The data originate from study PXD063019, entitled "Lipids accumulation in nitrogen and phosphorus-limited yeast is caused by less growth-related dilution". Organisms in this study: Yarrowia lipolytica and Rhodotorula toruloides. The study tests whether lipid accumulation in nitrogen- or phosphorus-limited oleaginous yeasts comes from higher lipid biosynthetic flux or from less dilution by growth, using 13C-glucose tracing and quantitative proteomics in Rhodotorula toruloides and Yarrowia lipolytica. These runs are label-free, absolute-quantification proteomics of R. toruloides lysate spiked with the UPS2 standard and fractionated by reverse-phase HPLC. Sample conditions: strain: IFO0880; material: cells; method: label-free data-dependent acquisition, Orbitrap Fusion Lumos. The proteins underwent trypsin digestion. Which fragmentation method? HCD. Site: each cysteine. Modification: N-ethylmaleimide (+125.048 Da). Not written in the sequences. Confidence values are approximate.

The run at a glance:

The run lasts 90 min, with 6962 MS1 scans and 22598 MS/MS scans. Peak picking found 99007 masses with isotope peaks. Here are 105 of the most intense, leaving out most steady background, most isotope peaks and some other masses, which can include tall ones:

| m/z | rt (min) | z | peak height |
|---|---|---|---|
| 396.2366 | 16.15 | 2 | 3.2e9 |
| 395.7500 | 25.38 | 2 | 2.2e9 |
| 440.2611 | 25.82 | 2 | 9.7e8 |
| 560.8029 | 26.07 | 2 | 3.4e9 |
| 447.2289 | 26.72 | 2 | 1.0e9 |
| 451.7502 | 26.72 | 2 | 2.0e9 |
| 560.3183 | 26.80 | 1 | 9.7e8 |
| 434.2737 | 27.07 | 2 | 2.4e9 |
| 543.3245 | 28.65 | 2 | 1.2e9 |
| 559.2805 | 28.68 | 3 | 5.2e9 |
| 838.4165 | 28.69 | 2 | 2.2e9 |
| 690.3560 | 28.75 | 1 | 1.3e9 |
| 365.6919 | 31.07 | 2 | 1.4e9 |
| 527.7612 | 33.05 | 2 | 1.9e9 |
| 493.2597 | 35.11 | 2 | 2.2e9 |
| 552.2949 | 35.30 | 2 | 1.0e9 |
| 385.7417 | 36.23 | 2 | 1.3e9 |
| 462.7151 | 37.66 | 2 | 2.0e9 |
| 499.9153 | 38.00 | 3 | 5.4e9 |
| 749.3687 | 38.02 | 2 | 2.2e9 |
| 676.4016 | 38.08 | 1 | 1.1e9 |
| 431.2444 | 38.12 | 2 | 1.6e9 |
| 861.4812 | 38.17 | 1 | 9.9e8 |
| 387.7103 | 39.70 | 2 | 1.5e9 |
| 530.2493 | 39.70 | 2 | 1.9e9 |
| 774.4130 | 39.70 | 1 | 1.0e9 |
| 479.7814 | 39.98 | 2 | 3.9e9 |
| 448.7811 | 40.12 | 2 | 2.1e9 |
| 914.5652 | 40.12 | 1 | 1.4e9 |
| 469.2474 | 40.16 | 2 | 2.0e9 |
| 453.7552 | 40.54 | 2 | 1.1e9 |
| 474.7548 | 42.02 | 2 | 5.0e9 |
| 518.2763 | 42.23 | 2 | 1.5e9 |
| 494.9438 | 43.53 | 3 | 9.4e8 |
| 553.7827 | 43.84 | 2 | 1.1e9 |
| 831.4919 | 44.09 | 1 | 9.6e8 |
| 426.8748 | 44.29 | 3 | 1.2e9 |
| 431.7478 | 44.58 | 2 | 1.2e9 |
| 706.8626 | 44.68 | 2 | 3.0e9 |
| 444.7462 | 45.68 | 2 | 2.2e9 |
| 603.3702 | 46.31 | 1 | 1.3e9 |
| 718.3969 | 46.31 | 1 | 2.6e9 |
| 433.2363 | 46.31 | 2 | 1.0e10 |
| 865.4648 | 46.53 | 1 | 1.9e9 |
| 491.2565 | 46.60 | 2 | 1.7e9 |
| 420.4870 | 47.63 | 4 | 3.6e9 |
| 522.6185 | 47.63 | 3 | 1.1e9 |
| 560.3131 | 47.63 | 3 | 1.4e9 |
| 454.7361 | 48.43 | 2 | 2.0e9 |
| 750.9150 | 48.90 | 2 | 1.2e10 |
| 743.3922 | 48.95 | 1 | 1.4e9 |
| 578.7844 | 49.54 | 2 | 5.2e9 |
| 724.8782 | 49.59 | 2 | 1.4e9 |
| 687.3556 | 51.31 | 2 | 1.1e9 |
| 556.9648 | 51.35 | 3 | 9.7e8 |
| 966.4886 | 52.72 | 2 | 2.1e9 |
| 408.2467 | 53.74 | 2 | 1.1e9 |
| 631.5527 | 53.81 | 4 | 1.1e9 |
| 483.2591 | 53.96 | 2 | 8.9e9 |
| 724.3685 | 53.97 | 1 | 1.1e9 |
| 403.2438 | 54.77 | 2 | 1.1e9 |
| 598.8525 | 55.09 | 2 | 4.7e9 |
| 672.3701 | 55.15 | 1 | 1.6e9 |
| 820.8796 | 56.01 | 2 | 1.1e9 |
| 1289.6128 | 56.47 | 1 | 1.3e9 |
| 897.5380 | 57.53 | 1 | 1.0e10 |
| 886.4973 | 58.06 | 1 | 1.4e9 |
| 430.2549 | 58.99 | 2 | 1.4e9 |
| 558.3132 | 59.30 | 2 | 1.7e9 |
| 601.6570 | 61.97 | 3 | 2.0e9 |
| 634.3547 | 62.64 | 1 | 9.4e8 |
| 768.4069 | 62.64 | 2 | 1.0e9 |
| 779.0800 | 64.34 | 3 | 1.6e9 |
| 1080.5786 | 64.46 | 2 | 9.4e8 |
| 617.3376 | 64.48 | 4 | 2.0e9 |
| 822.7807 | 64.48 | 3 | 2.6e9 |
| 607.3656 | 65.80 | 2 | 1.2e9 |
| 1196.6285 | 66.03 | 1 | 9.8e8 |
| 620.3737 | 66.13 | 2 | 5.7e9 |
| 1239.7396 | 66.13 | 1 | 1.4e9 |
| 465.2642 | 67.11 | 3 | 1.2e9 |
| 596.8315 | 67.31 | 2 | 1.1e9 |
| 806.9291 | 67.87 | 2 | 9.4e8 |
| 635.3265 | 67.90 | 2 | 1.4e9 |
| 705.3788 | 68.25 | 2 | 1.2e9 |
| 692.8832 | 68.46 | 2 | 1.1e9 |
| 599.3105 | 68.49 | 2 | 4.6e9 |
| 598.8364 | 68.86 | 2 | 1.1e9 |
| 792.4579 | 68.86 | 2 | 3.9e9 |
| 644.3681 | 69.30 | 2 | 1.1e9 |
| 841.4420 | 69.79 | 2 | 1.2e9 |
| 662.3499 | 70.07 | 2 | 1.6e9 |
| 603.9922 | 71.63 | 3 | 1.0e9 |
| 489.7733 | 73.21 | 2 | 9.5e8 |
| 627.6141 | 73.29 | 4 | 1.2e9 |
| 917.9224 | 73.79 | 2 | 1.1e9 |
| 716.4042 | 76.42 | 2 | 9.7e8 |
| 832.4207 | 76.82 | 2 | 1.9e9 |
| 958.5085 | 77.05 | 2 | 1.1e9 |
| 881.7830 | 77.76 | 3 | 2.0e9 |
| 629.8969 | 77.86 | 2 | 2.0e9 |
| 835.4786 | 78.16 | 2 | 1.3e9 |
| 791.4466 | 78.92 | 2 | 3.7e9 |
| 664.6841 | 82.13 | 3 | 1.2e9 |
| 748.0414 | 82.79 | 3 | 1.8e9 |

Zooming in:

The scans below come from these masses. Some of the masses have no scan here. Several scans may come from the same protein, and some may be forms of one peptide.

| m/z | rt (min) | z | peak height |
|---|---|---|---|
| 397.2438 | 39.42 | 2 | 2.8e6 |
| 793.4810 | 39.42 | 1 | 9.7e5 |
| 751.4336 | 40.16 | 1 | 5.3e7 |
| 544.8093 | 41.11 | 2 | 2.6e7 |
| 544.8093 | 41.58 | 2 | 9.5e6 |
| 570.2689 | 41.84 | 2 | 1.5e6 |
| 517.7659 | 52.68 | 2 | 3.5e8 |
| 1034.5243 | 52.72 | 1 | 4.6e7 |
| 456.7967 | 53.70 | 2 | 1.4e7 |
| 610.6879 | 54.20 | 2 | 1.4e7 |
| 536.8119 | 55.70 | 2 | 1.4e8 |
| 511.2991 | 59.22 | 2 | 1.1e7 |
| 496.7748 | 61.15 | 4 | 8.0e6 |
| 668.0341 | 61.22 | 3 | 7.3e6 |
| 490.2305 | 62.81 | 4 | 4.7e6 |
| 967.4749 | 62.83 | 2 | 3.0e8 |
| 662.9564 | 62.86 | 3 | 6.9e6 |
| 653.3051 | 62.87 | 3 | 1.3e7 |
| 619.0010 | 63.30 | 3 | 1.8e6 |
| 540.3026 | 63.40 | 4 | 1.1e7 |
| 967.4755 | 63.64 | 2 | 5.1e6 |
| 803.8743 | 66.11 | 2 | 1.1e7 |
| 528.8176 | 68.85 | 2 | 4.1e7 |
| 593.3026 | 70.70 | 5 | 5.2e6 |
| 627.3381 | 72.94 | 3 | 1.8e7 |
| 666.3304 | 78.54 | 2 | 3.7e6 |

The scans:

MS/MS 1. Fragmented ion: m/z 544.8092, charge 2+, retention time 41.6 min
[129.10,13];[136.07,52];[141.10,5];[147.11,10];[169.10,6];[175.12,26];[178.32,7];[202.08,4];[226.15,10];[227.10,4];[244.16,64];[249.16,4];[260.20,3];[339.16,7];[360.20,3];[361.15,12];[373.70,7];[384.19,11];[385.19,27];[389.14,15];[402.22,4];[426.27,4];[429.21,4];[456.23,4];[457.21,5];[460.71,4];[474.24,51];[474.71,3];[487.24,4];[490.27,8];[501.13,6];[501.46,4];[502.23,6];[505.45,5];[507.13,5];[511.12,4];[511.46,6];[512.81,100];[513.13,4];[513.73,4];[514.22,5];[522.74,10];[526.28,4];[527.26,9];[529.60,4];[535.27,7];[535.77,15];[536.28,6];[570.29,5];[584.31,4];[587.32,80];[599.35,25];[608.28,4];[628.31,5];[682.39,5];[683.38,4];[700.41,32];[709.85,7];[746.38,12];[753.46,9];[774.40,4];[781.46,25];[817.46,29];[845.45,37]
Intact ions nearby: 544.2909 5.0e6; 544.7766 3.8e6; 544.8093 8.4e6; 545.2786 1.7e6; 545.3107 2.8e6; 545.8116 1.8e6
Fragment annotation: 147.11 = y(1) | 244.16 = y(2) | 490.27 = y(4) | 599.35 = b(5) | 746.38 = b(6) | 373.70 = b(6)(2+) | 845.45 = b(7) | 129.10 = y(1)-H2O | 226.15 = y(2)-H2O | 426.27 = y(4)-CH4SO | 682.39 = b(6)-CH4SO | 781.46 = b(7)-CH4SO | 817.46 = a(7) | 512.81 = parent-CH4SO(2+)
Matches:
  RTLIDM(ox)VPK (prob. 95%)

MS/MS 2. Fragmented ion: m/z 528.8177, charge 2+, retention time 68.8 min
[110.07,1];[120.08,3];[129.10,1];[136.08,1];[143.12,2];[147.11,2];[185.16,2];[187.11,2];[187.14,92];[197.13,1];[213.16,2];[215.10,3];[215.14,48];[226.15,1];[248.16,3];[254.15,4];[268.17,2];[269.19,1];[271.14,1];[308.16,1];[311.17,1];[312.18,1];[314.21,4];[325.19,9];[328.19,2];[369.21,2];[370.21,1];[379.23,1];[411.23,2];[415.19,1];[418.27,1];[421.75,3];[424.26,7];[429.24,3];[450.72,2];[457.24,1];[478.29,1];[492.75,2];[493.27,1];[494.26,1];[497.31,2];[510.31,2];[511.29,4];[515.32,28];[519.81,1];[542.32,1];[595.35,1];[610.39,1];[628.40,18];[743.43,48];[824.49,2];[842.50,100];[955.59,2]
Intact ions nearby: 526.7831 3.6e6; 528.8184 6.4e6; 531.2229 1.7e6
Fragment annotation: 147.11 = y(1) | 248.16 = y(2) | 418.27 = y(4) | 515.32 = y(5) | 628.40 = y(6) | 743.43 = y(7) | 842.50 = y(8) | 421.75 = y(8)(2+) | 955.59 = y(9) | 478.29 = y(9)(2+) | 215.14 = b(2) | 314.21 = b(3) | 429.24 = b(4) | 542.32 = b(5) | 129.10 = y(1)-H2O | 497.31 = y(5)-H2O | 610.39 = y(6)-H2O | 824.49 = y(8)-H2O | 197.13 = b(2)-H2O | 187.14 = a(2) | 519.81 = parent-H2O(2+) | 185.16 = int(LV-CO) | 187.11 = int(VD-CO) | 213.16 = int(LV) | 215.10 = int(VD) | 268.17 = int(LPG) | 328.19 = int(LVD) | 369.21 = int(PGLT)
Matches:
  TLVDLPGLTK (prob. 99%)

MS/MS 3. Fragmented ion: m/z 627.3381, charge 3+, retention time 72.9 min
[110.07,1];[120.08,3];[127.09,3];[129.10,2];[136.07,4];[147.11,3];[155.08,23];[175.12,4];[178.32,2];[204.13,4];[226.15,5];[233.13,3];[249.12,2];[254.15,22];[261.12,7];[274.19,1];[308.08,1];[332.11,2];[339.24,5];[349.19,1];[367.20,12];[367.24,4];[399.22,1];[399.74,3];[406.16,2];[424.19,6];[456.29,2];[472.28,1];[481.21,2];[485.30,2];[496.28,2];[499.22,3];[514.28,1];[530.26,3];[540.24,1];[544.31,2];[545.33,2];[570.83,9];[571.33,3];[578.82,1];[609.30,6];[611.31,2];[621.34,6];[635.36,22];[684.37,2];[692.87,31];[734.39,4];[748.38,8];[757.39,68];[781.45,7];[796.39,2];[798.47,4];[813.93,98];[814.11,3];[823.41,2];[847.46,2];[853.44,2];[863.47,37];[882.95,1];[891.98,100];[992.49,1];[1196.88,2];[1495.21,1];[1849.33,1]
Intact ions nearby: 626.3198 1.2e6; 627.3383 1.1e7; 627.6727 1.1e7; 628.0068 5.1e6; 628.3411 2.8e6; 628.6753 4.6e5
Fragment annotation: 175.12 = y(1) | 798.47 = y(6) | 399.74 = y(6)(2+) | 456.29 = y(7)(2+) | 570.83 = y(9)(2+) | 635.36 = y(10)(2+) | 692.87 = y(11)(2+) | 757.39 = y(12)(2+) | 813.93 = y(13)(2+) | 863.47 = y(14)(2+) | 891.98 = y(15)(2+) | 155.08 = b(2) | 254.15 = b(3) | 367.24 = b(4) | 496.28 = b(5) | 611.31 = b(6) | 853.44 = b(15)(2+) | 781.45 = y(6)-NH3 | 748.38 = y(12)-H2O(2+) | 127.09 = a(2) | 226.15 = a(3) | 339.24 = a(4) | 621.34 = parent-H2O(3+) | 399.22 = int(GVLE)
Matches:
  PGVLEDETQLPAWLRR (prob. 99%)

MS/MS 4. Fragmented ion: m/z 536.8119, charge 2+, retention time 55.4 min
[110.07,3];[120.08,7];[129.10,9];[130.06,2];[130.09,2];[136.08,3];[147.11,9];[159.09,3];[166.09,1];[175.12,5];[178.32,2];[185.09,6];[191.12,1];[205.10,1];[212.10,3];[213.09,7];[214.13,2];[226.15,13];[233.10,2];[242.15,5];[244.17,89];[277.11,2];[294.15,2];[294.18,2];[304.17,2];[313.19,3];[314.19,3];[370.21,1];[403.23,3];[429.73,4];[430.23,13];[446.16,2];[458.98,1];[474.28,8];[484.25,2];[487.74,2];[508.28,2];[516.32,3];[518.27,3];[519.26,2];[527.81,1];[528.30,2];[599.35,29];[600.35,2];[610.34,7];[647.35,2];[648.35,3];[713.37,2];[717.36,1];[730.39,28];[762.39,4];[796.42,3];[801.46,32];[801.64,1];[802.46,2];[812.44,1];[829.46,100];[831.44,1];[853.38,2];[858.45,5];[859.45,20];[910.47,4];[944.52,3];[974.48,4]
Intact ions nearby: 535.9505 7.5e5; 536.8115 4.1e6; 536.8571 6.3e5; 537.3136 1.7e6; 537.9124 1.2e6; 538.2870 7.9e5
Relative to scan 1, this peptide measures about 15.99 Da lighter. Shared peaks include scan 1's b(5), y(1) and y(2). Shifted by that mass: scan 1's b(6) to 730.39, b(7) to 829.46, y(4) to 474.28.
Fragment annotation: 147.11 = y(1) | 244.17 = y(2) | 474.28 = y(4) | 599.35 = b(5) | 730.39 = b(6) | 829.46 = b(7) | 129.10 = y(1)-H2O | 130.09 = y(1)-NH3 | 226.15 = y(2)-H2O | 713.37 = b(6)-NH3 | 812.44 = b(7)-NH3 | 801.46 = a(7) | 527.81 = parent-H2O(2+) | 528.30 = parent-NH3(2+)
Matches:
  RTLIDMVPK (prob. 95%)

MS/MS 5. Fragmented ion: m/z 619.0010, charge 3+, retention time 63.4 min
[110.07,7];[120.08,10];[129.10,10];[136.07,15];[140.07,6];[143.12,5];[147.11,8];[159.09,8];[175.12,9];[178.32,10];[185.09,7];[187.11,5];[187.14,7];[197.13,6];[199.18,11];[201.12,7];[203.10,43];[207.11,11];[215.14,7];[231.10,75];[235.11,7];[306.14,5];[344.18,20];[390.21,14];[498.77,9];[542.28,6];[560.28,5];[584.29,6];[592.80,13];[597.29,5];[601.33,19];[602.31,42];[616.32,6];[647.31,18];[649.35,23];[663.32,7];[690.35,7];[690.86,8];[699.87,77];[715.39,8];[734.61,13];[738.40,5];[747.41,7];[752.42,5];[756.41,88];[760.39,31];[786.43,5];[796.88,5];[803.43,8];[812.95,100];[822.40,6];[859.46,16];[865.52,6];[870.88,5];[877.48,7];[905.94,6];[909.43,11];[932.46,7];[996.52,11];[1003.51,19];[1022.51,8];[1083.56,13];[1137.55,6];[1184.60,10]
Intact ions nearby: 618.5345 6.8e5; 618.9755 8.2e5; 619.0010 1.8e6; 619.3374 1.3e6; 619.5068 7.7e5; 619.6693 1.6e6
Fragment annotation: 175.12 = y(1) | 560.28 = y(4) | 647.31 = y(5) | 760.39 = y(6) | 1083.56 = y(9) | 542.28 = y(9)(2+) | 1184.60 = y(10) | 592.80 = y(10)(2+) | 649.35 = y(11)(2+) | 699.87 = y(12)(2+) | 756.41 = y(13)(2+) | 812.95 = y(14)(2+) | 877.48 = y(15)(2+) | 231.10 = b(2) | 344.18 = b(3) | 996.52 = b(9) | 498.77 = b(9)(2+) | 584.29 = y(10)-NH3(2+) | 690.86 = y(12)-H2O(2+) | 747.41 = y(13)-H2O(2+) | 203.10 = a(2) | 187.14 = int(IT-CO) | 197.13 = int(IT-H2O) | 201.12 = int(LS) | 215.14 = int(IT) | 110.07 = imm H
Matches:
  TEIITLTSHVLSQQQ(deam)R (prob. 35%)
  TEIITLTSHVLSQQ(deam)QR (prob. 35%)
  TEIITLTSHVLSQ(deam)QQR (prob. 30%)
Same sequence; the site is what is uncertain.

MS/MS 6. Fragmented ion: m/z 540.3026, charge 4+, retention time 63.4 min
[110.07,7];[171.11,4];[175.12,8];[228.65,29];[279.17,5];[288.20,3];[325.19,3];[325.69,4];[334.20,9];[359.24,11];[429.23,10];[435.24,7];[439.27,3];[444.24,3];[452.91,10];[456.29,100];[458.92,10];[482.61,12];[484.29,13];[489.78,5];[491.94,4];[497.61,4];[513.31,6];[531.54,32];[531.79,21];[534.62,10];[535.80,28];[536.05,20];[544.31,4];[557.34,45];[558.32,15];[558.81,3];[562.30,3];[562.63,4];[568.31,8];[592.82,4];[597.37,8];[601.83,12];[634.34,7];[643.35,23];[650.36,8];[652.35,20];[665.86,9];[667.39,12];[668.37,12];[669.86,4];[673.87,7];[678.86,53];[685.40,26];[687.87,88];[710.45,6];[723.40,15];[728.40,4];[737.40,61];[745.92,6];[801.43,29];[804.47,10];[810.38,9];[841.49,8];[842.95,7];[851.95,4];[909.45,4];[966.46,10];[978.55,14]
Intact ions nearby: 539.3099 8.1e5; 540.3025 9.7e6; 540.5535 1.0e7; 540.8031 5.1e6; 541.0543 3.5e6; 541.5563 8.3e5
Fragment annotation: 175.12 = y(1) | 288.20 = y(2) | 359.24 = y(3) | 456.29 = y(4) | 228.65 = y(4)(2+) | 557.34 = y(5) | 279.17 = y(5)(2+) | 685.40 = y(6) | 484.29 = b(4) | 597.37 = b(5) | 710.45 = b(6) | 841.49 = b(7) | 978.55 = b(8) | 489.78 = b(8)(2+) | 601.83 = b(10)(2+) | 652.35 = b(11)(2+) | 435.24 = b(11)(3+) | 687.87 = b(12)(2+) | 458.92 = b(12)(3+) | 737.40 = b(13)(2+) | 491.94 = b(13)(3+) | 801.43 = b(14)(2+) | 534.62 = b(14)(3+) | 851.95 = b(15)(2+) | 568.31 = b(15)(3+) | 439.27 = y(4)-NH3 | 667.39 = y(6)-H2O | 668.37 = y(6)-NH3 | 334.20 = y(6)-H2O(2+) | 592.82 = b(10)-H2O(2+) | 643.35 = b(11)-H2O(2+) | 678.86 = b(12)-H2O(2+) | 728.40 = b(13)-H2O(2+) | 842.95 = b(15)-H2O(2+) | 535.80 = parent-H2O(4+) | 536.05 = parent-NH3(4+) | 171.11 = int(AV) | 110.07 = imm H
Matches:
  RLVDLLMHHSTAVQTPALR (prob. 99%)

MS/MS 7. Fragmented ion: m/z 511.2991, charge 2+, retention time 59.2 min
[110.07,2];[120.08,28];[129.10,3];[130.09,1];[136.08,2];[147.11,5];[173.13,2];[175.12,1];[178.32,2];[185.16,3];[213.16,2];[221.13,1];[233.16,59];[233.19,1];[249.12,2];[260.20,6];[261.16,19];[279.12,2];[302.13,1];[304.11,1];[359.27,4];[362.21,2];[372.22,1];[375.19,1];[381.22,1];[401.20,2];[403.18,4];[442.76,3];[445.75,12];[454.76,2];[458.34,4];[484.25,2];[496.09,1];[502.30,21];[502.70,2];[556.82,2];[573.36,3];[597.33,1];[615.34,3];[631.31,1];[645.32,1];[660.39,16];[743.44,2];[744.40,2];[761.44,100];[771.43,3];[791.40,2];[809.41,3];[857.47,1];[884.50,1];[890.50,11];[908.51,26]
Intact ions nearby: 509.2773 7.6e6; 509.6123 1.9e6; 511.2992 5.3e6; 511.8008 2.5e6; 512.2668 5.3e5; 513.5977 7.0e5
Fragment annotation: 147.11 = y(1) | 260.20 = y(2) | 359.27 = y(3) | 458.34 = y(4) | 573.36 = y(5) | 660.39 = y(6) | 761.44 = y(7) | 381.22 = y(7)(2+) | 908.51 = y(8) | 454.76 = y(8)(2+) | 261.16 = b(2) | 362.21 = b(3) | 129.10 = y(1)-H2O | 130.09 = y(1)-NH3 | 743.44 = y(7)-H2O | 372.22 = y(7)-H2O(2+) | 890.50 = y(8)-H2O | 445.75 = y(8)-H2O(2+) | 645.32 = b(6)-H2O | 744.40 = b(7)-H2O | 857.47 = b(8)-H2O | 233.16 = a(2) | 502.30 = parent-H2O(2+) | 185.16 = int(VL-CO) | 213.16 = int(VL) | 221.13 = int(FT-CO) | 249.12 = int(FT) | 304.11 = int(TSD) | 401.20 = int(SDVV) | 403.18 = int(TSDV) | 120.08 = imm F
Matches:
  LFTSDVVLK (prob. 99%)

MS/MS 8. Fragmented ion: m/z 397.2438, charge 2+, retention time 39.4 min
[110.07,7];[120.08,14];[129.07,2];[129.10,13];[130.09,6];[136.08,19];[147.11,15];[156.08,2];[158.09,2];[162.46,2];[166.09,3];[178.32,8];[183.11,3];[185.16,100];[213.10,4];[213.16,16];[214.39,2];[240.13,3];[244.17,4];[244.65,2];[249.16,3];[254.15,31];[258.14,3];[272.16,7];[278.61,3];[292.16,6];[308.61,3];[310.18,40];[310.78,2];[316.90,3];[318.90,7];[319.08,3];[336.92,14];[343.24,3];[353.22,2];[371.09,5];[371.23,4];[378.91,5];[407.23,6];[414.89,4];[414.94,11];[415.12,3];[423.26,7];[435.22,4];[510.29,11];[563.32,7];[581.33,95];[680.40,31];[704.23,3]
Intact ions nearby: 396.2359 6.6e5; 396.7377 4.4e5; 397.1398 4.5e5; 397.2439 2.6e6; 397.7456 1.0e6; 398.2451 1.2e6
Fragment annotation: 147.11 = y(1) | 310.18 = y(2) | 423.26 = y(3) | 510.29 = y(4) | 581.33 = y(5) | 680.40 = y(6) | 213.16 = b(2) | 371.23 = b(4) | 129.10 = y(1)-H2O | 130.09 = y(1)-NH3 | 292.16 = y(2)-H2O | 563.32 = y(5)-H2O | 353.22 = b(4)-H2O | 185.16 = a(2) | 343.24 = a(4) | 240.13 = int(VAS-H2O) | 254.15 = int(ASL-H2O) | 258.14 = int(VAS) | 272.16 = int(ASL) | 435.22 = int(ASLY) | 136.08 = imm Y
Matches:
  LVASLYK (prob. 99%)

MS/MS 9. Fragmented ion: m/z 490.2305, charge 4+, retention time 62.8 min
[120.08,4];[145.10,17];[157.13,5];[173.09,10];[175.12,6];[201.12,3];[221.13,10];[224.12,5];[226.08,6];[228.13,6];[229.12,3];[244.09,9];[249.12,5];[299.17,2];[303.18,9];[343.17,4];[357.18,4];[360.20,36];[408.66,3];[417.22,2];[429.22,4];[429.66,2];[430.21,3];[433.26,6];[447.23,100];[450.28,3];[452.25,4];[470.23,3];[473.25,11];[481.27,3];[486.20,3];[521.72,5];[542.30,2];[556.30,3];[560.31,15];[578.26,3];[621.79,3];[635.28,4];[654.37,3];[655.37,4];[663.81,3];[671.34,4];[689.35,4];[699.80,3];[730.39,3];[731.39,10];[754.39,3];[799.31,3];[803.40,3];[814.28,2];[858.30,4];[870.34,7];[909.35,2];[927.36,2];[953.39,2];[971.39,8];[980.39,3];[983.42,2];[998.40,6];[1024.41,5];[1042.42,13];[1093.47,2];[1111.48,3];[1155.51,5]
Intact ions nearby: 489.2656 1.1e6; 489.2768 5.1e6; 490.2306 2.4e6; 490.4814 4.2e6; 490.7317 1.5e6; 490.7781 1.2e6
Fragment annotation: 175.12 = y(1) | 303.18 = y(3) | 360.20 = y(4) | 447.23 = y(5) | 224.12 = y(5)(2+) | 560.31 = y(6) | 689.35 = y(7) | 803.40 = y(8) | 663.81 = y(13)(2+) | 173.09 = b(2) | 858.30 = b(9) | 971.39 = b(10) | 1042.42 = b(11) | 1155.51 = b(12) | 429.22 = y(5)-H2O | 430.21 = y(5)-NH3 | 542.30 = y(6)-H2O | 671.34 = y(7)-H2O | 1024.41 = b(11)-H2O | 145.10 = a(2) | 201.12 = int(LS) | 226.08 = int(NE-H2O) | 228.13 = int(LN) | 229.12 = int(ID) | 244.09 = int(NE) | 299.17 = int(ALN) | 357.18 = int(LNE)
Matches:
  TAIDGSSSDLALNELSGGAR + an aluminium ion in place of three protons (+23.958 Da) (site open) (prob. 90%)

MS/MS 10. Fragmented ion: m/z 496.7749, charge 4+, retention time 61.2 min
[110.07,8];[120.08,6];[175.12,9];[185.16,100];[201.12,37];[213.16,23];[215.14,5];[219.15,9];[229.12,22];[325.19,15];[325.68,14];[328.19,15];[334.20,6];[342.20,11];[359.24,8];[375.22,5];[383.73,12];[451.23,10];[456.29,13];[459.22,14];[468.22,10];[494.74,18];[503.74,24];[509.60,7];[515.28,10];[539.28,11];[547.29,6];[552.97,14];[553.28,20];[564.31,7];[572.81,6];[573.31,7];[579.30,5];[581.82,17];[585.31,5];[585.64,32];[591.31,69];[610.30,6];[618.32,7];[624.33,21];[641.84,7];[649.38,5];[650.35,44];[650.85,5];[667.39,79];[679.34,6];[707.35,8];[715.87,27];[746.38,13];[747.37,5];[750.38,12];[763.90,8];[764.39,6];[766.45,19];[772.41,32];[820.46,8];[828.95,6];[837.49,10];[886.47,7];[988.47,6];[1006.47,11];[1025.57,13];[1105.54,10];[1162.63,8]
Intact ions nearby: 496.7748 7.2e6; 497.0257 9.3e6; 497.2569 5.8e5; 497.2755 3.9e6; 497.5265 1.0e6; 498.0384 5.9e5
Relative to scan 6, the neutral mass is about 174.11 Da lighter. The peaks in common include that scan's y(1), y(3) and y(4).
Fragment annotation: 175.12 = y(1) | 359.24 = y(3) | 456.29 = y(4) | 667.39 = y(6) | 334.20 = y(6)(2+) | 766.45 = y(7) | 383.73 = y(7)(2+) | 837.49 = y(8) | 1025.57 = y(10) | 1162.63 = y(11) | 581.82 = y(11)(2+) | 715.87 = y(13)(2+) | 772.41 = y(14)(2+) | 515.28 = y(14)(3+) | 828.95 = y(15)(2+) | 552.97 = y(15)(3+) | 886.47 = y(16)(2+) | 591.31 = y(16)(3+) | 624.33 = y(17)(3+) | 213.16 = b(2) | 328.19 = b(3) | 649.38 = y(6)-H2O | 325.19 = y(6)-H2O(2+) | 325.68 = y(6)-NH3(2+) | 375.22 = y(7)-NH3(2+) | 820.46 = y(8)-NH3 | 572.81 = y(11)-H2O(2+) | 573.31 = y(11)-NH3(2+) | 641.84 = y(12)-NH3(2+) | 707.35 = y(13)-NH3(2+) | 763.90 = y(14)-NH3(2+) | 185.16 = a(2) | 201.12 = int(DL-CO) | 229.12 = int(DL) | 342.20 = int(DLL) | 110.07 = imm H
Matches:
  LVDLLMHHSTAVQT(-h2o)PALR (prob. 90%)

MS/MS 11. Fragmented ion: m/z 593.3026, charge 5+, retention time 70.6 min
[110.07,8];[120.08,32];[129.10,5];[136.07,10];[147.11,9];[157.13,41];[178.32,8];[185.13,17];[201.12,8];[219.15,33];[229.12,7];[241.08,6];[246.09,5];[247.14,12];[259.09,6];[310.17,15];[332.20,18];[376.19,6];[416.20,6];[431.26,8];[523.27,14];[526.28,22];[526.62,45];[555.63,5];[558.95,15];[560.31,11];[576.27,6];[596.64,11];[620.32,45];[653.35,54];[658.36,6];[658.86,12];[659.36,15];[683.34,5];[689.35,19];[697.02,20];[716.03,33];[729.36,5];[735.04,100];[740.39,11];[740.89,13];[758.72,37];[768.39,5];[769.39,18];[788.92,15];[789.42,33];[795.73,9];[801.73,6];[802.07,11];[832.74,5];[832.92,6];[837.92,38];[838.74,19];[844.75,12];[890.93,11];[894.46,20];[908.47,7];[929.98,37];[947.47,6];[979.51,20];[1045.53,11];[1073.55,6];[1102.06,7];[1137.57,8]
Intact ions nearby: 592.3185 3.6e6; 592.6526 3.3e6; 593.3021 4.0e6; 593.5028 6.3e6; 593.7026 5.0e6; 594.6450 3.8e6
Fragment annotation: 147.11 = y(1) | 310.17 = y(2) | 908.47 = y(7) | 1045.53 = y(8) | 523.27 = y(8)(2+) | 769.39 = y(12)(2+) | 837.92 = y(13)(2+) | 558.95 = y(13)(3+) | 894.46 = y(14)(2+) | 596.64 = y(14)(3+) | 929.98 = y(15)(2+) | 620.32 = y(15)(3+) | 979.51 = y(16)(2+) | 653.35 = y(16)(3+) | 697.02 = y(17)(3+) | 1073.55 = y(18)(2+) | 716.03 = y(18)(3+) | 1102.06 = y(19)(2+) | 735.04 = y(19)(3+) | 1137.57 = y(20)(2+) | 758.72 = y(20)(3+) | 801.73 = y(21)(3+) | 844.75 = y(22)(3+) | 185.13 = b(2) | 332.20 = b(3) | 431.26 = b(4) | 560.31 = b(5) | 689.35 = b(6) | 129.10 = y(1)-H2O | 157.13 = a(2) | 201.12 = int(VE-CO) | 219.15 = int(FV-CO) | 229.12 = int(VE) | 241.08 = int(EE-H2O) | 246.09 = int(GGM) | 247.14 = int(FV) | 259.09 = int(EE) | 376.19 = int(FVE) | 110.07 = imm H | 120.08 = imm F | 136.07 = imm Y | 802.07 = y(21)(3+) 13C
Matches:
  ALFVEEAGGMVAIHNLQHHENLEIYK (prob. 99%)

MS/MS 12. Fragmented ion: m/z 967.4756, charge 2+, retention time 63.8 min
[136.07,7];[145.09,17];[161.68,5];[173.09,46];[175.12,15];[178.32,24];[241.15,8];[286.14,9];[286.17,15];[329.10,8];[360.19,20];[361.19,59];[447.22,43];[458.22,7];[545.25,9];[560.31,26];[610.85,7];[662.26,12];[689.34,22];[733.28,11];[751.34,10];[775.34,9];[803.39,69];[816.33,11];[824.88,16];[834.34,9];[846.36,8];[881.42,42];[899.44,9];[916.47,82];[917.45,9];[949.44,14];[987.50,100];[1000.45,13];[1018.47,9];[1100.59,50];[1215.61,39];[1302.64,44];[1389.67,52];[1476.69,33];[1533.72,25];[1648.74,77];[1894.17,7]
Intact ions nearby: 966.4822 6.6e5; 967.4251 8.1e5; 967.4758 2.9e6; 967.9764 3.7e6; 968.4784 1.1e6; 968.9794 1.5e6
Compared with scan 9, the neutral mass is about 23.96 Da lighter. Shared peaks include scan 9's b(2), y(1), y(4), y(5), y(6), y(7) and y(8). Shifted by that mass: scan 9's b(9) to 834.34.
Fragment annotation: 175.12 = y(1) | 360.19 = y(4) | 447.22 = y(5) | 560.31 = y(6) | 689.34 = y(7) | 803.39 = y(8) | 916.47 = y(9) | 987.50 = y(10) | 1100.59 = y(11) | 1215.61 = y(12) | 1302.64 = y(13) | 1389.67 = y(14) | 1476.69 = y(15) | 1533.72 = y(16) | 1648.74 = y(17) | 824.88 = y(17)(2+) | 881.42 = y(18)(2+) | 173.09 = b(2) | 286.17 = b(3) | 458.22 = b(5) | 545.25 = b(6) | 834.34 = b(9) | 899.44 = y(9)-NH3 | 816.33 = b(9)-H2O | 1000.45 = b(11)-H2O | 145.09 = a(2)
Matches:
  TAIDGSSSDLALNELSGGAR (prob. 99%)

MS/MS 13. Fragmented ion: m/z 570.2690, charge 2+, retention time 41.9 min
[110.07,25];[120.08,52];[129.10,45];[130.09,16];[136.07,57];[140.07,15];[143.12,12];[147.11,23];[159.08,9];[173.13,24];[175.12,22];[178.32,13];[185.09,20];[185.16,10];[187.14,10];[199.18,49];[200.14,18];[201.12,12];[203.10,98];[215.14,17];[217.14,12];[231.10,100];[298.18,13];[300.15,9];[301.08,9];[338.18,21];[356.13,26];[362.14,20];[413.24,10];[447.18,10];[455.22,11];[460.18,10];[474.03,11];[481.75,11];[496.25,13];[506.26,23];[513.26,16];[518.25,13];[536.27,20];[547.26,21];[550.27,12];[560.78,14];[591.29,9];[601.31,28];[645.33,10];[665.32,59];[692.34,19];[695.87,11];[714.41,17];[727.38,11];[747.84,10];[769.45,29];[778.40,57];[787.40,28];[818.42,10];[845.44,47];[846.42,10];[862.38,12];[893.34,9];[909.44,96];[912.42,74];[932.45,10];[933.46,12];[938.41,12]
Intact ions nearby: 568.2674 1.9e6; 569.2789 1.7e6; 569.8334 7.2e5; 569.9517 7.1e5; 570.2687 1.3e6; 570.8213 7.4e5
Fragment annotation: 147.11 = y(1) | 536.27 = y(4) | 665.32 = y(5) | 778.40 = y(6) | 909.44 = y(7) | 455.22 = y(7)(2+) | 231.10 = b(2) | 362.14 = b(3) | 129.10 = y(1)-H2O | 130.09 = y(1)-NH3 | 845.44 = y(7)-CH4SO | 203.10 = a(2)
Matches:
  TEMIEEM(ox)LK (prob. 99%)

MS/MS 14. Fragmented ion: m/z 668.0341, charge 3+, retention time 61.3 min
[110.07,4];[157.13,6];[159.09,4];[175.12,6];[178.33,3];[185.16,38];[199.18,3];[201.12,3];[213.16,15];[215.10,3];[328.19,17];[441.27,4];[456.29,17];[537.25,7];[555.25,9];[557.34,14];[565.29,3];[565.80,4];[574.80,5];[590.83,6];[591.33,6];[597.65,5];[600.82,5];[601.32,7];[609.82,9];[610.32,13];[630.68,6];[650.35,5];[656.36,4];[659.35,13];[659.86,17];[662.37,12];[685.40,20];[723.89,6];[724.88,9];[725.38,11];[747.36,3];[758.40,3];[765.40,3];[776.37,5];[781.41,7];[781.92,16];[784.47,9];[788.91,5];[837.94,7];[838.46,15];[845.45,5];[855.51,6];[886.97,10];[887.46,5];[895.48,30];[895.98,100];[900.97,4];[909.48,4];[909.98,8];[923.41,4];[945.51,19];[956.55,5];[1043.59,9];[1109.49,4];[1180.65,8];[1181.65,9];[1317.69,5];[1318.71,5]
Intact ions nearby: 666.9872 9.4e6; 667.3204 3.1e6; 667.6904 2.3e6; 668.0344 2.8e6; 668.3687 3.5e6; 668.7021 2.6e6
Against scan 10, the neutral mass is about 18.01 Da heavier. Shared peaks include that scan's b(2), b(3), y(1) and y(4). Moved by the same mass, divided by the ion's charge: that scan's y(7) to 784.47, y(8) to 855.51, y(10) to 1043.59, y(11) to 1180.65, y(11)(2+) to 590.83.
Fragment annotation: 175.12 = y(1) | 456.29 = y(4) | 557.34 = y(5) | 784.47 = y(7) | 855.51 = y(8) | 956.55 = y(9) | 1043.59 = y(10) | 1180.65 = y(11) | 590.83 = y(11)(2+) | 724.88 = y(13)(2+) | 781.41 = y(14)(2+) | 895.48 = y(16)(2+) | 213.16 = b(2) | 328.19 = b(3) | 441.27 = b(4) | 685.40 = b(6) | 609.82 = b(11)(2+) | 659.35 = b(12)(2+) | 565.29 = b(10)-H2O(2+) | 600.82 = b(11)-H2O(2+) | 650.35 = b(12)-H2O(2+) | 765.40 = b(14)-NH3(2+) | 185.16 = a(2) | 215.10 = int(VD) | 110.07 = imm H | 565.80 = b(10)-H2O(2+) 13C | 591.33 = y(11)(2+) 13C | 610.32 = b(11)(2+) 13C | 659.86 = b(12)(2+) 13C | 725.38 = y(13)(2+) 13C | 1181.65 = y(11) 13C
Matches:
  LVDLLMHHSTAVQTPALR (prob. 99%)

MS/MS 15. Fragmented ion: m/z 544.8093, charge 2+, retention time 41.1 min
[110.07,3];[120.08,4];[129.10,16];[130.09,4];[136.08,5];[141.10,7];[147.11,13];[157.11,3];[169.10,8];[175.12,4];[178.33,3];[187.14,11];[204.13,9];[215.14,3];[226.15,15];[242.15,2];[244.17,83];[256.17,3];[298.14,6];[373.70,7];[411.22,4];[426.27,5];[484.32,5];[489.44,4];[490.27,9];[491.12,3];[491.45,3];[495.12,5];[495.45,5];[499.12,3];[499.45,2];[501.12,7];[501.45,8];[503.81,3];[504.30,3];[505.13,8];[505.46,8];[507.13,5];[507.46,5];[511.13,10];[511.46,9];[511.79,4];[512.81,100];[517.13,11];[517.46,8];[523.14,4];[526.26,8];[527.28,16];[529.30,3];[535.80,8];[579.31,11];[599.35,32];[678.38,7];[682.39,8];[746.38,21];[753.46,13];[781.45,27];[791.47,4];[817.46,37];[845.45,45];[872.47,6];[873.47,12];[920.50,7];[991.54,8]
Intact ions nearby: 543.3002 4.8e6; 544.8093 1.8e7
Same precursor as scan 1. The peaks in common include that scan's b(5), b(6), b(6)(2+), b(7), y(1), y(2) and y(4).
Fragment annotation: 147.11 = y(1) | 244.17 = y(2) | 490.27 = y(4) | 484.32 = b(4) | 599.35 = b(5) | 746.38 = b(6) | 373.70 = b(6)(2+) | 845.45 = b(7) | 129.10 = y(1)-H2O | 130.09 = y(1)-NH3 | 226.15 = y(2)-H2O | 426.27 = y(4)-CH4SO | 682.39 = b(6)-CH4SO | 781.45 = b(7)-CH4SO | 817.46 = a(7) | 512.81 = parent-CH4SO(2+) | 535.80 = parent-H2O(2+)
Matches:
  RTLIDM(ox)VPK (prob. 99%)

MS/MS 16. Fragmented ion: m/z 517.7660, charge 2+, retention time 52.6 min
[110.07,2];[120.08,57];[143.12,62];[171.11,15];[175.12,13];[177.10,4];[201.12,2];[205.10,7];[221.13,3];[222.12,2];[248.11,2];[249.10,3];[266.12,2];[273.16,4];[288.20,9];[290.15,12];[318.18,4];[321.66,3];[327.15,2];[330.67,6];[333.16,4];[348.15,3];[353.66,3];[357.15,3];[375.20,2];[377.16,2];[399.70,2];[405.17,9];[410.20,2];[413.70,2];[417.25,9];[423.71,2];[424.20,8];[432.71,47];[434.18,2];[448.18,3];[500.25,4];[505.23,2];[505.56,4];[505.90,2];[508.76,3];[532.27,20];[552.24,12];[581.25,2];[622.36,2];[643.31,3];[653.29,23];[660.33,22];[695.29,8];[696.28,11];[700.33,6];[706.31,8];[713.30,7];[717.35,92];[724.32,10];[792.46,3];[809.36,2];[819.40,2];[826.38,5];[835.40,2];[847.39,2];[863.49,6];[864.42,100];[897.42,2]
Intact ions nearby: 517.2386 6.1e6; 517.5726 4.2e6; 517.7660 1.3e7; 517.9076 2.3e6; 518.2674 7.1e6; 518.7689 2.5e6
Fragment annotation: 175.12 = y(1) | 288.20 = y(2) | 417.25 = y(3) | 532.27 = y(4) | 660.33 = y(5) | 330.67 = y(5)(2+) | 717.35 = y(6) | 864.42 = y(7) | 432.71 = y(7)(2+) | 171.11 = b(2) | 318.18 = b(3) | 375.20 = b(4) | 643.31 = y(5)-NH3 | 321.66 = y(5)-H2O(2+) | 700.33 = y(6)-NH3 | 847.39 = y(7)-NH3 | 423.71 = y(7)-H2O(2+) | 424.20 = y(7)-NH3(2+) | 143.12 = a(2) | 508.76 = parent-H2O(2+) | 177.10 = int(FG-CO) | 205.10 = int(FG) | 333.16 = int(FGQ) | 448.18 = int(FGQD) | 120.08 = imm F
Matches:
  GIFGQDELR (prob. 99%)
Likely also present: QHQGFDLATFDDR (3+), giving 266.12 = b(2) | 290.15 = y(2) | 405.17 = y(3) | 552.24 = y(4) | 653.29 = y(5) | 713.30 = b(6) | 724.32 = y(6) | 826.38 = b(7) | 897.42 = b(8)

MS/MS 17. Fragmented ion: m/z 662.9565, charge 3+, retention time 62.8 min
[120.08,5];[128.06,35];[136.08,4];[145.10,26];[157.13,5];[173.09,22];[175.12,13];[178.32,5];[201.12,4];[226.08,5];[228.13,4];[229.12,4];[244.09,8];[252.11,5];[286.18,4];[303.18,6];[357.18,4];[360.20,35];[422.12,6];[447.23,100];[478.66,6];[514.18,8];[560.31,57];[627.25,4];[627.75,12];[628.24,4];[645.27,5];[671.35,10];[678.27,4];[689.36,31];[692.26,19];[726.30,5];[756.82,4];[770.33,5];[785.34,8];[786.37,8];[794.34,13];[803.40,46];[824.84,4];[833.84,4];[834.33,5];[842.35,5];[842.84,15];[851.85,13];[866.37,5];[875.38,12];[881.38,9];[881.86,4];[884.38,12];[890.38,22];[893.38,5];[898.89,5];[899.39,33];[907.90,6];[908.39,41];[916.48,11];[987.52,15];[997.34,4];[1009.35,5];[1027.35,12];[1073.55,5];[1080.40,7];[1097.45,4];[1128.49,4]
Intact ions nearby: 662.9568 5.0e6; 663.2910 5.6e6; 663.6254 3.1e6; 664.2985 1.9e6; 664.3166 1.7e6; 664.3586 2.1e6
Relative to scan 12, this peptide measures about 52.91 Da heavier. The peaks in common include that scan's y(1), y(4), y(5), y(6), y(7), y(8), y(9) and y(10).
Fragment annotation: 175.12 = y(1) | 303.18 = y(3) | 360.20 = y(4) | 447.23 = y(5) | 560.31 = y(6) | 689.36 = y(7) | 803.40 = y(8) | 916.48 = y(9) | 987.52 = y(10) | 907.90 = y(18)(2+) | 173.09 = b(2) | 286.18 = b(3) | 671.35 = y(7)-H2O | 786.37 = y(8)-NH3 | 756.82 = y(15)-NH3(2+) | 842.35 = y(17)-H2O(2+) | 898.89 = y(18)-H2O(2+) | 145.10 = a(2) | 201.12 = int(LS) | 226.08 = int(NE-H2O) | 228.13 = int(LN) | 229.12 = int(ID) | 244.09 = int(NE) | 357.18 = int(LNE)
Matches:
  TAIDGSSSDLALNELSGGAR plus an iron(III) ion in place of three protons (+52.911 Da), site not determined (prob. 90%)

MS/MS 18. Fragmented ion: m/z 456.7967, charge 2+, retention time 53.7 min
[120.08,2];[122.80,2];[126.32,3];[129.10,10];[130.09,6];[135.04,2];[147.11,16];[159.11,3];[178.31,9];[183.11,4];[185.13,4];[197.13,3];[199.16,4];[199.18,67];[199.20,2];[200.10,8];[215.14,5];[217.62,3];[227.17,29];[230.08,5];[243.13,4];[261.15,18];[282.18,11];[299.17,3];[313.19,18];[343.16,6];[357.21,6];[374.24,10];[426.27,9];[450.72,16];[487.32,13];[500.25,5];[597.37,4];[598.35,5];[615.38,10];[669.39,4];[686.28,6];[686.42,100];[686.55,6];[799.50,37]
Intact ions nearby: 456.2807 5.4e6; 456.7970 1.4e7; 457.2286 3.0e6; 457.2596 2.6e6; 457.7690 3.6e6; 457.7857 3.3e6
Fragment annotation: 147.11 = y(1) | 261.15 = y(2) | 374.24 = y(3) | 487.32 = y(4) | 615.38 = y(5) | 686.42 = y(6) | 799.50 = y(7) | 227.17 = b(2) | 426.27 = b(4) | 129.10 = y(1)-H2O | 130.09 = y(1)-NH3 | 357.21 = y(3)-NH3 | 598.35 = y(5)-NH3 | 669.39 = y(6)-NH3 | 199.18 = a(2) | 185.13 = int(LA) | 200.10 = int(AQ) | 313.19 = int(LAQ)
Matches:
  ILAQLLNK (prob. 99%)

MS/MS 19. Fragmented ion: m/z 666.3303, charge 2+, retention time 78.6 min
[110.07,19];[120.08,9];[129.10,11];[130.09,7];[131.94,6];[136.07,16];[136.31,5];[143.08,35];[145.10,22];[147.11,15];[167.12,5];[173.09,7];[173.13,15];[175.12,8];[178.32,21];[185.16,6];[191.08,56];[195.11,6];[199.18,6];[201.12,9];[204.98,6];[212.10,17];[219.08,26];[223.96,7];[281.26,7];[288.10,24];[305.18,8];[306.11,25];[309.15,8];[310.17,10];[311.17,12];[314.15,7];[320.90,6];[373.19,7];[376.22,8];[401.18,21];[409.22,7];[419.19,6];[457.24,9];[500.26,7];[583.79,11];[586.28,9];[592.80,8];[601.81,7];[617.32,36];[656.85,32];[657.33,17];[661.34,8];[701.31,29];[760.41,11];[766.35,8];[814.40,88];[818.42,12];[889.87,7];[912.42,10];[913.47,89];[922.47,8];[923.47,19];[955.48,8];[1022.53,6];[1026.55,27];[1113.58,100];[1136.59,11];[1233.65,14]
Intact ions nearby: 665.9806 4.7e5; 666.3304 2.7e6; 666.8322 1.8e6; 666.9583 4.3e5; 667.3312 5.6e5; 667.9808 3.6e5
Fragment annotation: 147.11 = y(1) | 310.17 = y(2) | 457.24 = y(3) | 586.28 = y(4) | 701.31 = y(5) | 814.40 = y(6) | 913.47 = y(7) | 1026.55 = y(8) | 1113.58 = y(9) | 219.08 = b(2) | 306.11 = b(3) | 419.19 = b(4) | 129.10 = y(1)-H2O | 130.09 = y(1)-NH3 | 288.10 = b(3)-H2O | 401.18 = b(4)-H2O | 500.26 = b(5)-H2O | 191.08 = a(2) | 657.33 = parent-H2O(2+) | 173.13 = int(SL-CO) | 201.12 = int(SL) | 120.08 = imm F | 136.07 = imm Y
Matches:
  SMSLVLDEFYK (prob. 99%)

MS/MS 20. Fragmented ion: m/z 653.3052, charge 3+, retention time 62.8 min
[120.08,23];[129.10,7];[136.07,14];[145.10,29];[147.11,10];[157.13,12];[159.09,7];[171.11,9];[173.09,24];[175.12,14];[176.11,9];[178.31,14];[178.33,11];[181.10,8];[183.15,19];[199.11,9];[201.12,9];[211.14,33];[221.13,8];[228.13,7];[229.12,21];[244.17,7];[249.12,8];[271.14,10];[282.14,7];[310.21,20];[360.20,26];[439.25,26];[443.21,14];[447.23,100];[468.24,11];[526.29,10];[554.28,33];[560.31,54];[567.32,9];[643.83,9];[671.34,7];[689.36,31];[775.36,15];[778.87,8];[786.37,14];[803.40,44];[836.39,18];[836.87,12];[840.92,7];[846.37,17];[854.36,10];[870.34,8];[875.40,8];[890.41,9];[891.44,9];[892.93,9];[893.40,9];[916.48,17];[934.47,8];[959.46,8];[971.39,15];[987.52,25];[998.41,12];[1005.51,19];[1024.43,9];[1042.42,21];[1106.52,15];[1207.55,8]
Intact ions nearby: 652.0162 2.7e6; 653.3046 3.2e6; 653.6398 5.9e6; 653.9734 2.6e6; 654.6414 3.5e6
The same neutral mass as scan 9, at another charge and at about the same time. The peaks in common include that scan's b(10), b(11), y(1), y(4), y(5), y(6), y(7) and y(8).
Fragment annotation: 175.12 = y(1) | 360.20 = y(4) | 447.23 = y(5) | 560.31 = y(6) | 689.36 = y(7) | 803.40 = y(8) | 916.48 = y(9) | 987.52 = y(10) | 836.87 = y(17)(2+) | 893.40 = y(18)(2+) | 173.09 = b(2) | 971.39 = b(10) | 1042.42 = b(11) | 671.34 = y(7)-H2O | 786.37 = y(8)-NH3 | 145.10 = a(2) | 201.12 = int(LS) | 228.13 = int(LN) | 229.12 = int(ID)
Matches:
  TAIDGSSSDLALNELSGGAR + an aluminium ion in place of three protons (+23.958 Da) (site open) (prob. 90%)

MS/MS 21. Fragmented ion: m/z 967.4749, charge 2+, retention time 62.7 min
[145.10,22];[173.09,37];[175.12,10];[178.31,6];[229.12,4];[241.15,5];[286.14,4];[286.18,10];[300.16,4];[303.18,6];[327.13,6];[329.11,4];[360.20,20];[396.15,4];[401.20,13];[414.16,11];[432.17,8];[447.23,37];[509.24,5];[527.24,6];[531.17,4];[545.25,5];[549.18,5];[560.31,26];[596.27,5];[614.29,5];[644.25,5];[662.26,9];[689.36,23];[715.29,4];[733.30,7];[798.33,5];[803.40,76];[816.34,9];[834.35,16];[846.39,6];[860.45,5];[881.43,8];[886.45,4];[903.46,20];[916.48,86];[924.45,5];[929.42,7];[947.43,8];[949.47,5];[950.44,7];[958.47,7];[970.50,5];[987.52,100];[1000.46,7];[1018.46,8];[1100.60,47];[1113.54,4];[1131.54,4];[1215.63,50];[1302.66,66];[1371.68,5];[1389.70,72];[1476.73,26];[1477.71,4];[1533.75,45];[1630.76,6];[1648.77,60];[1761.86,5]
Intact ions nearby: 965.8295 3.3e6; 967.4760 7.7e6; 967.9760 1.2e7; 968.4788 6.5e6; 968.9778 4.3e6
Same precursor as scan 12. Recurring here: scan 12's y(10), y(11), y(12), y(13), y(14), y(16), y(17) and y(18)(2+).
Fragment annotation: 175.12 = y(1) | 303.18 = y(3) | 360.20 = y(4) | 447.23 = y(5) | 560.31 = y(6) | 689.36 = y(7) | 803.40 = y(8) | 916.48 = y(9) | 987.52 = y(10) | 1100.60 = y(11) | 1215.63 = y(12) | 1302.66 = y(13) | 1389.70 = y(14) | 1476.73 = y(15) | 1533.75 = y(16) | 1648.77 = y(17) | 1761.86 = y(18) | 881.43 = y(18)(2+) | 173.09 = b(2) | 286.18 = b(3) | 401.20 = b(4) | 545.25 = b(6) | 834.35 = b(9) | 947.43 = b(10) | 1018.46 = b(11) | 1131.54 = b(12) | 970.50 = y(10)-NH3 | 1371.68 = y(14)-H2O | 1630.76 = y(17)-H2O | 527.24 = b(6)-H2O | 816.34 = b(9)-H2O | 929.42 = b(10)-H2O | 1000.46 = b(11)-H2O | 1113.54 = b(12)-H2O | 145.10 = a(2) | 958.47 = parent-H2O(2+) | 229.12 = int(ID) | 300.16 = int(AID)
Matches:
  TAIDGSSSDLALNELSGGAR (prob. 99%)

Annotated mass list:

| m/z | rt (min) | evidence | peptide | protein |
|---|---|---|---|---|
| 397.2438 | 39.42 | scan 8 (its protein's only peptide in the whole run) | LVASLYK | dynamin GTPase (A0A0K3CK64) (rests on one peptide) |
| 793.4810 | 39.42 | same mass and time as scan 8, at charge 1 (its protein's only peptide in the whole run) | LVASLYK | dynamin GTPase (A0A0K3CK64) (rests on one peptide) |
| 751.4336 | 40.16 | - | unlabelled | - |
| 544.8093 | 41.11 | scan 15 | RTLIDM(ox)VPK | Vacuolar protein sorting-associated protein 1 (A0A0K3CH27) |
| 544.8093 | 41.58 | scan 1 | RTLIDM(ox)VPK | Vacuolar protein sorting-associated protein 1 (A0A0K3CH27) |
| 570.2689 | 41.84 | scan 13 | TEMIEEM(ox)LK | Vacuolar protein sorting-associated protein 1 (A0A0K3CH27) |
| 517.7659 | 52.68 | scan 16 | GIFGQDELR | Importin subunit alpha (A0A0K3CCF3) |
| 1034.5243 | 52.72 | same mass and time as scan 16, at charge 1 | GIFGQDELR | Importin subunit alpha (A0A0K3CCF3) |
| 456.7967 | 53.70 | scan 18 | ILAQLLNK | Vacuolar protein sorting-associated protein 1 (A0A0K3CH27) |
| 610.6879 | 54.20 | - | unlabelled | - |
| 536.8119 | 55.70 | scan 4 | RTLIDMVPK | Vacuolar protein sorting-associated protein 1 (A0A0K3CH27) |
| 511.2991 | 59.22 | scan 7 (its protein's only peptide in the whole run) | LFTSDVVLK | Protein SMG7 (A0A2T0A0E0) (rests on one peptide) |
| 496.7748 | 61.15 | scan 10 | LVDLLMHHSTAVQT(-h2o)PALR | Importin subunit alpha (A0A0K3CCF3) |
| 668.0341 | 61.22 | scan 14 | LVDLLMHHSTAVQTPALR | Importin subunit alpha (A0A0K3CCF3) |
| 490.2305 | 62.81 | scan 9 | TAIDGSSSDLALNELSGGAR + an aluminium ion in place of three protons (+23.958 Da) (site open) | Vacuolar protein sorting-associated protein 1 (A0A0K3CH27) |
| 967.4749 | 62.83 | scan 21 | TAIDGSSSDLALNELSGGAR | Vacuolar protein sorting-associated protein 1 (A0A0K3CH27) |
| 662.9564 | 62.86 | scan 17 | TAIDGSSSDLALNELSGGAR plus an iron(III) ion in place of three protons (+52.911 Da), site not determined | Vacuolar protein sorting-associated protein 1 (A0A0K3CH27) |
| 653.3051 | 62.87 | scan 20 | TAIDGSSSDLALNELSGGAR plus an aluminium ion in place of three protons (+23.958 Da), site not determined | Vacuolar protein sorting-associated protein 1 (A0A0K3CH27) |
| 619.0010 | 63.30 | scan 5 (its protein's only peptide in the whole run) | TEIITLTSHVLSQQQ(deam)R (site uncertain) | Fructose-1,6-bisphosphatase (A0A0K3CLG1) (rests on one peptide) |
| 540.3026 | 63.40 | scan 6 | RLVDLLMHHSTAVQTPALR | Importin subunit alpha (A0A0K3CCF3) |
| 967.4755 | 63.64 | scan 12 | TAIDGSSSDLALNELSGGAR | Vacuolar protein sorting-associated protein 1 (A0A0K3CH27) |
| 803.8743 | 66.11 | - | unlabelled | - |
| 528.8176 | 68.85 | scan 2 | TLVDLPGLTK | Vacuolar protein sorting-associated protein 1 (A0A0K3CH27) |
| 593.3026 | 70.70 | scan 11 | ALFVEEAGGMVAIHNLQHHENLEIYK | Importin subunit alpha (A0A0K3CCF3) |
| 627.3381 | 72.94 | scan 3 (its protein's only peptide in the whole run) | PGVLEDETQLPAWLRR | Uncharacterized protein (A0A0K3CEH5) (rests on one peptide) |
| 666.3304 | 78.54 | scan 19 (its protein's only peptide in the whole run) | SMSLVLDEFYK | GPN-loop GTPase (A0A0K3CPX6) (rests on one peptide) |

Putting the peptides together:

- Scans 1, 2, 4, 9, 12, 13, 15, 17, 18, 20 and 21: 5 peptides of Vacuolar protein sorting-associated protein 1 (FGENESH: predicted gene_7.143, A0A0K3CH27). These scans cover residues 155-164, 362-381, 458-465, 631-639 and 664-672 of its 702 residues.
- Scans 6, 10, 11, 14 and 16: 4 peptides of Importin subunit alpha (FGENESH: predicted gene_4.230, A0A0K3CCF3). These scans cover residues 16-24, 286-304 and 456-481 of its 530 residues.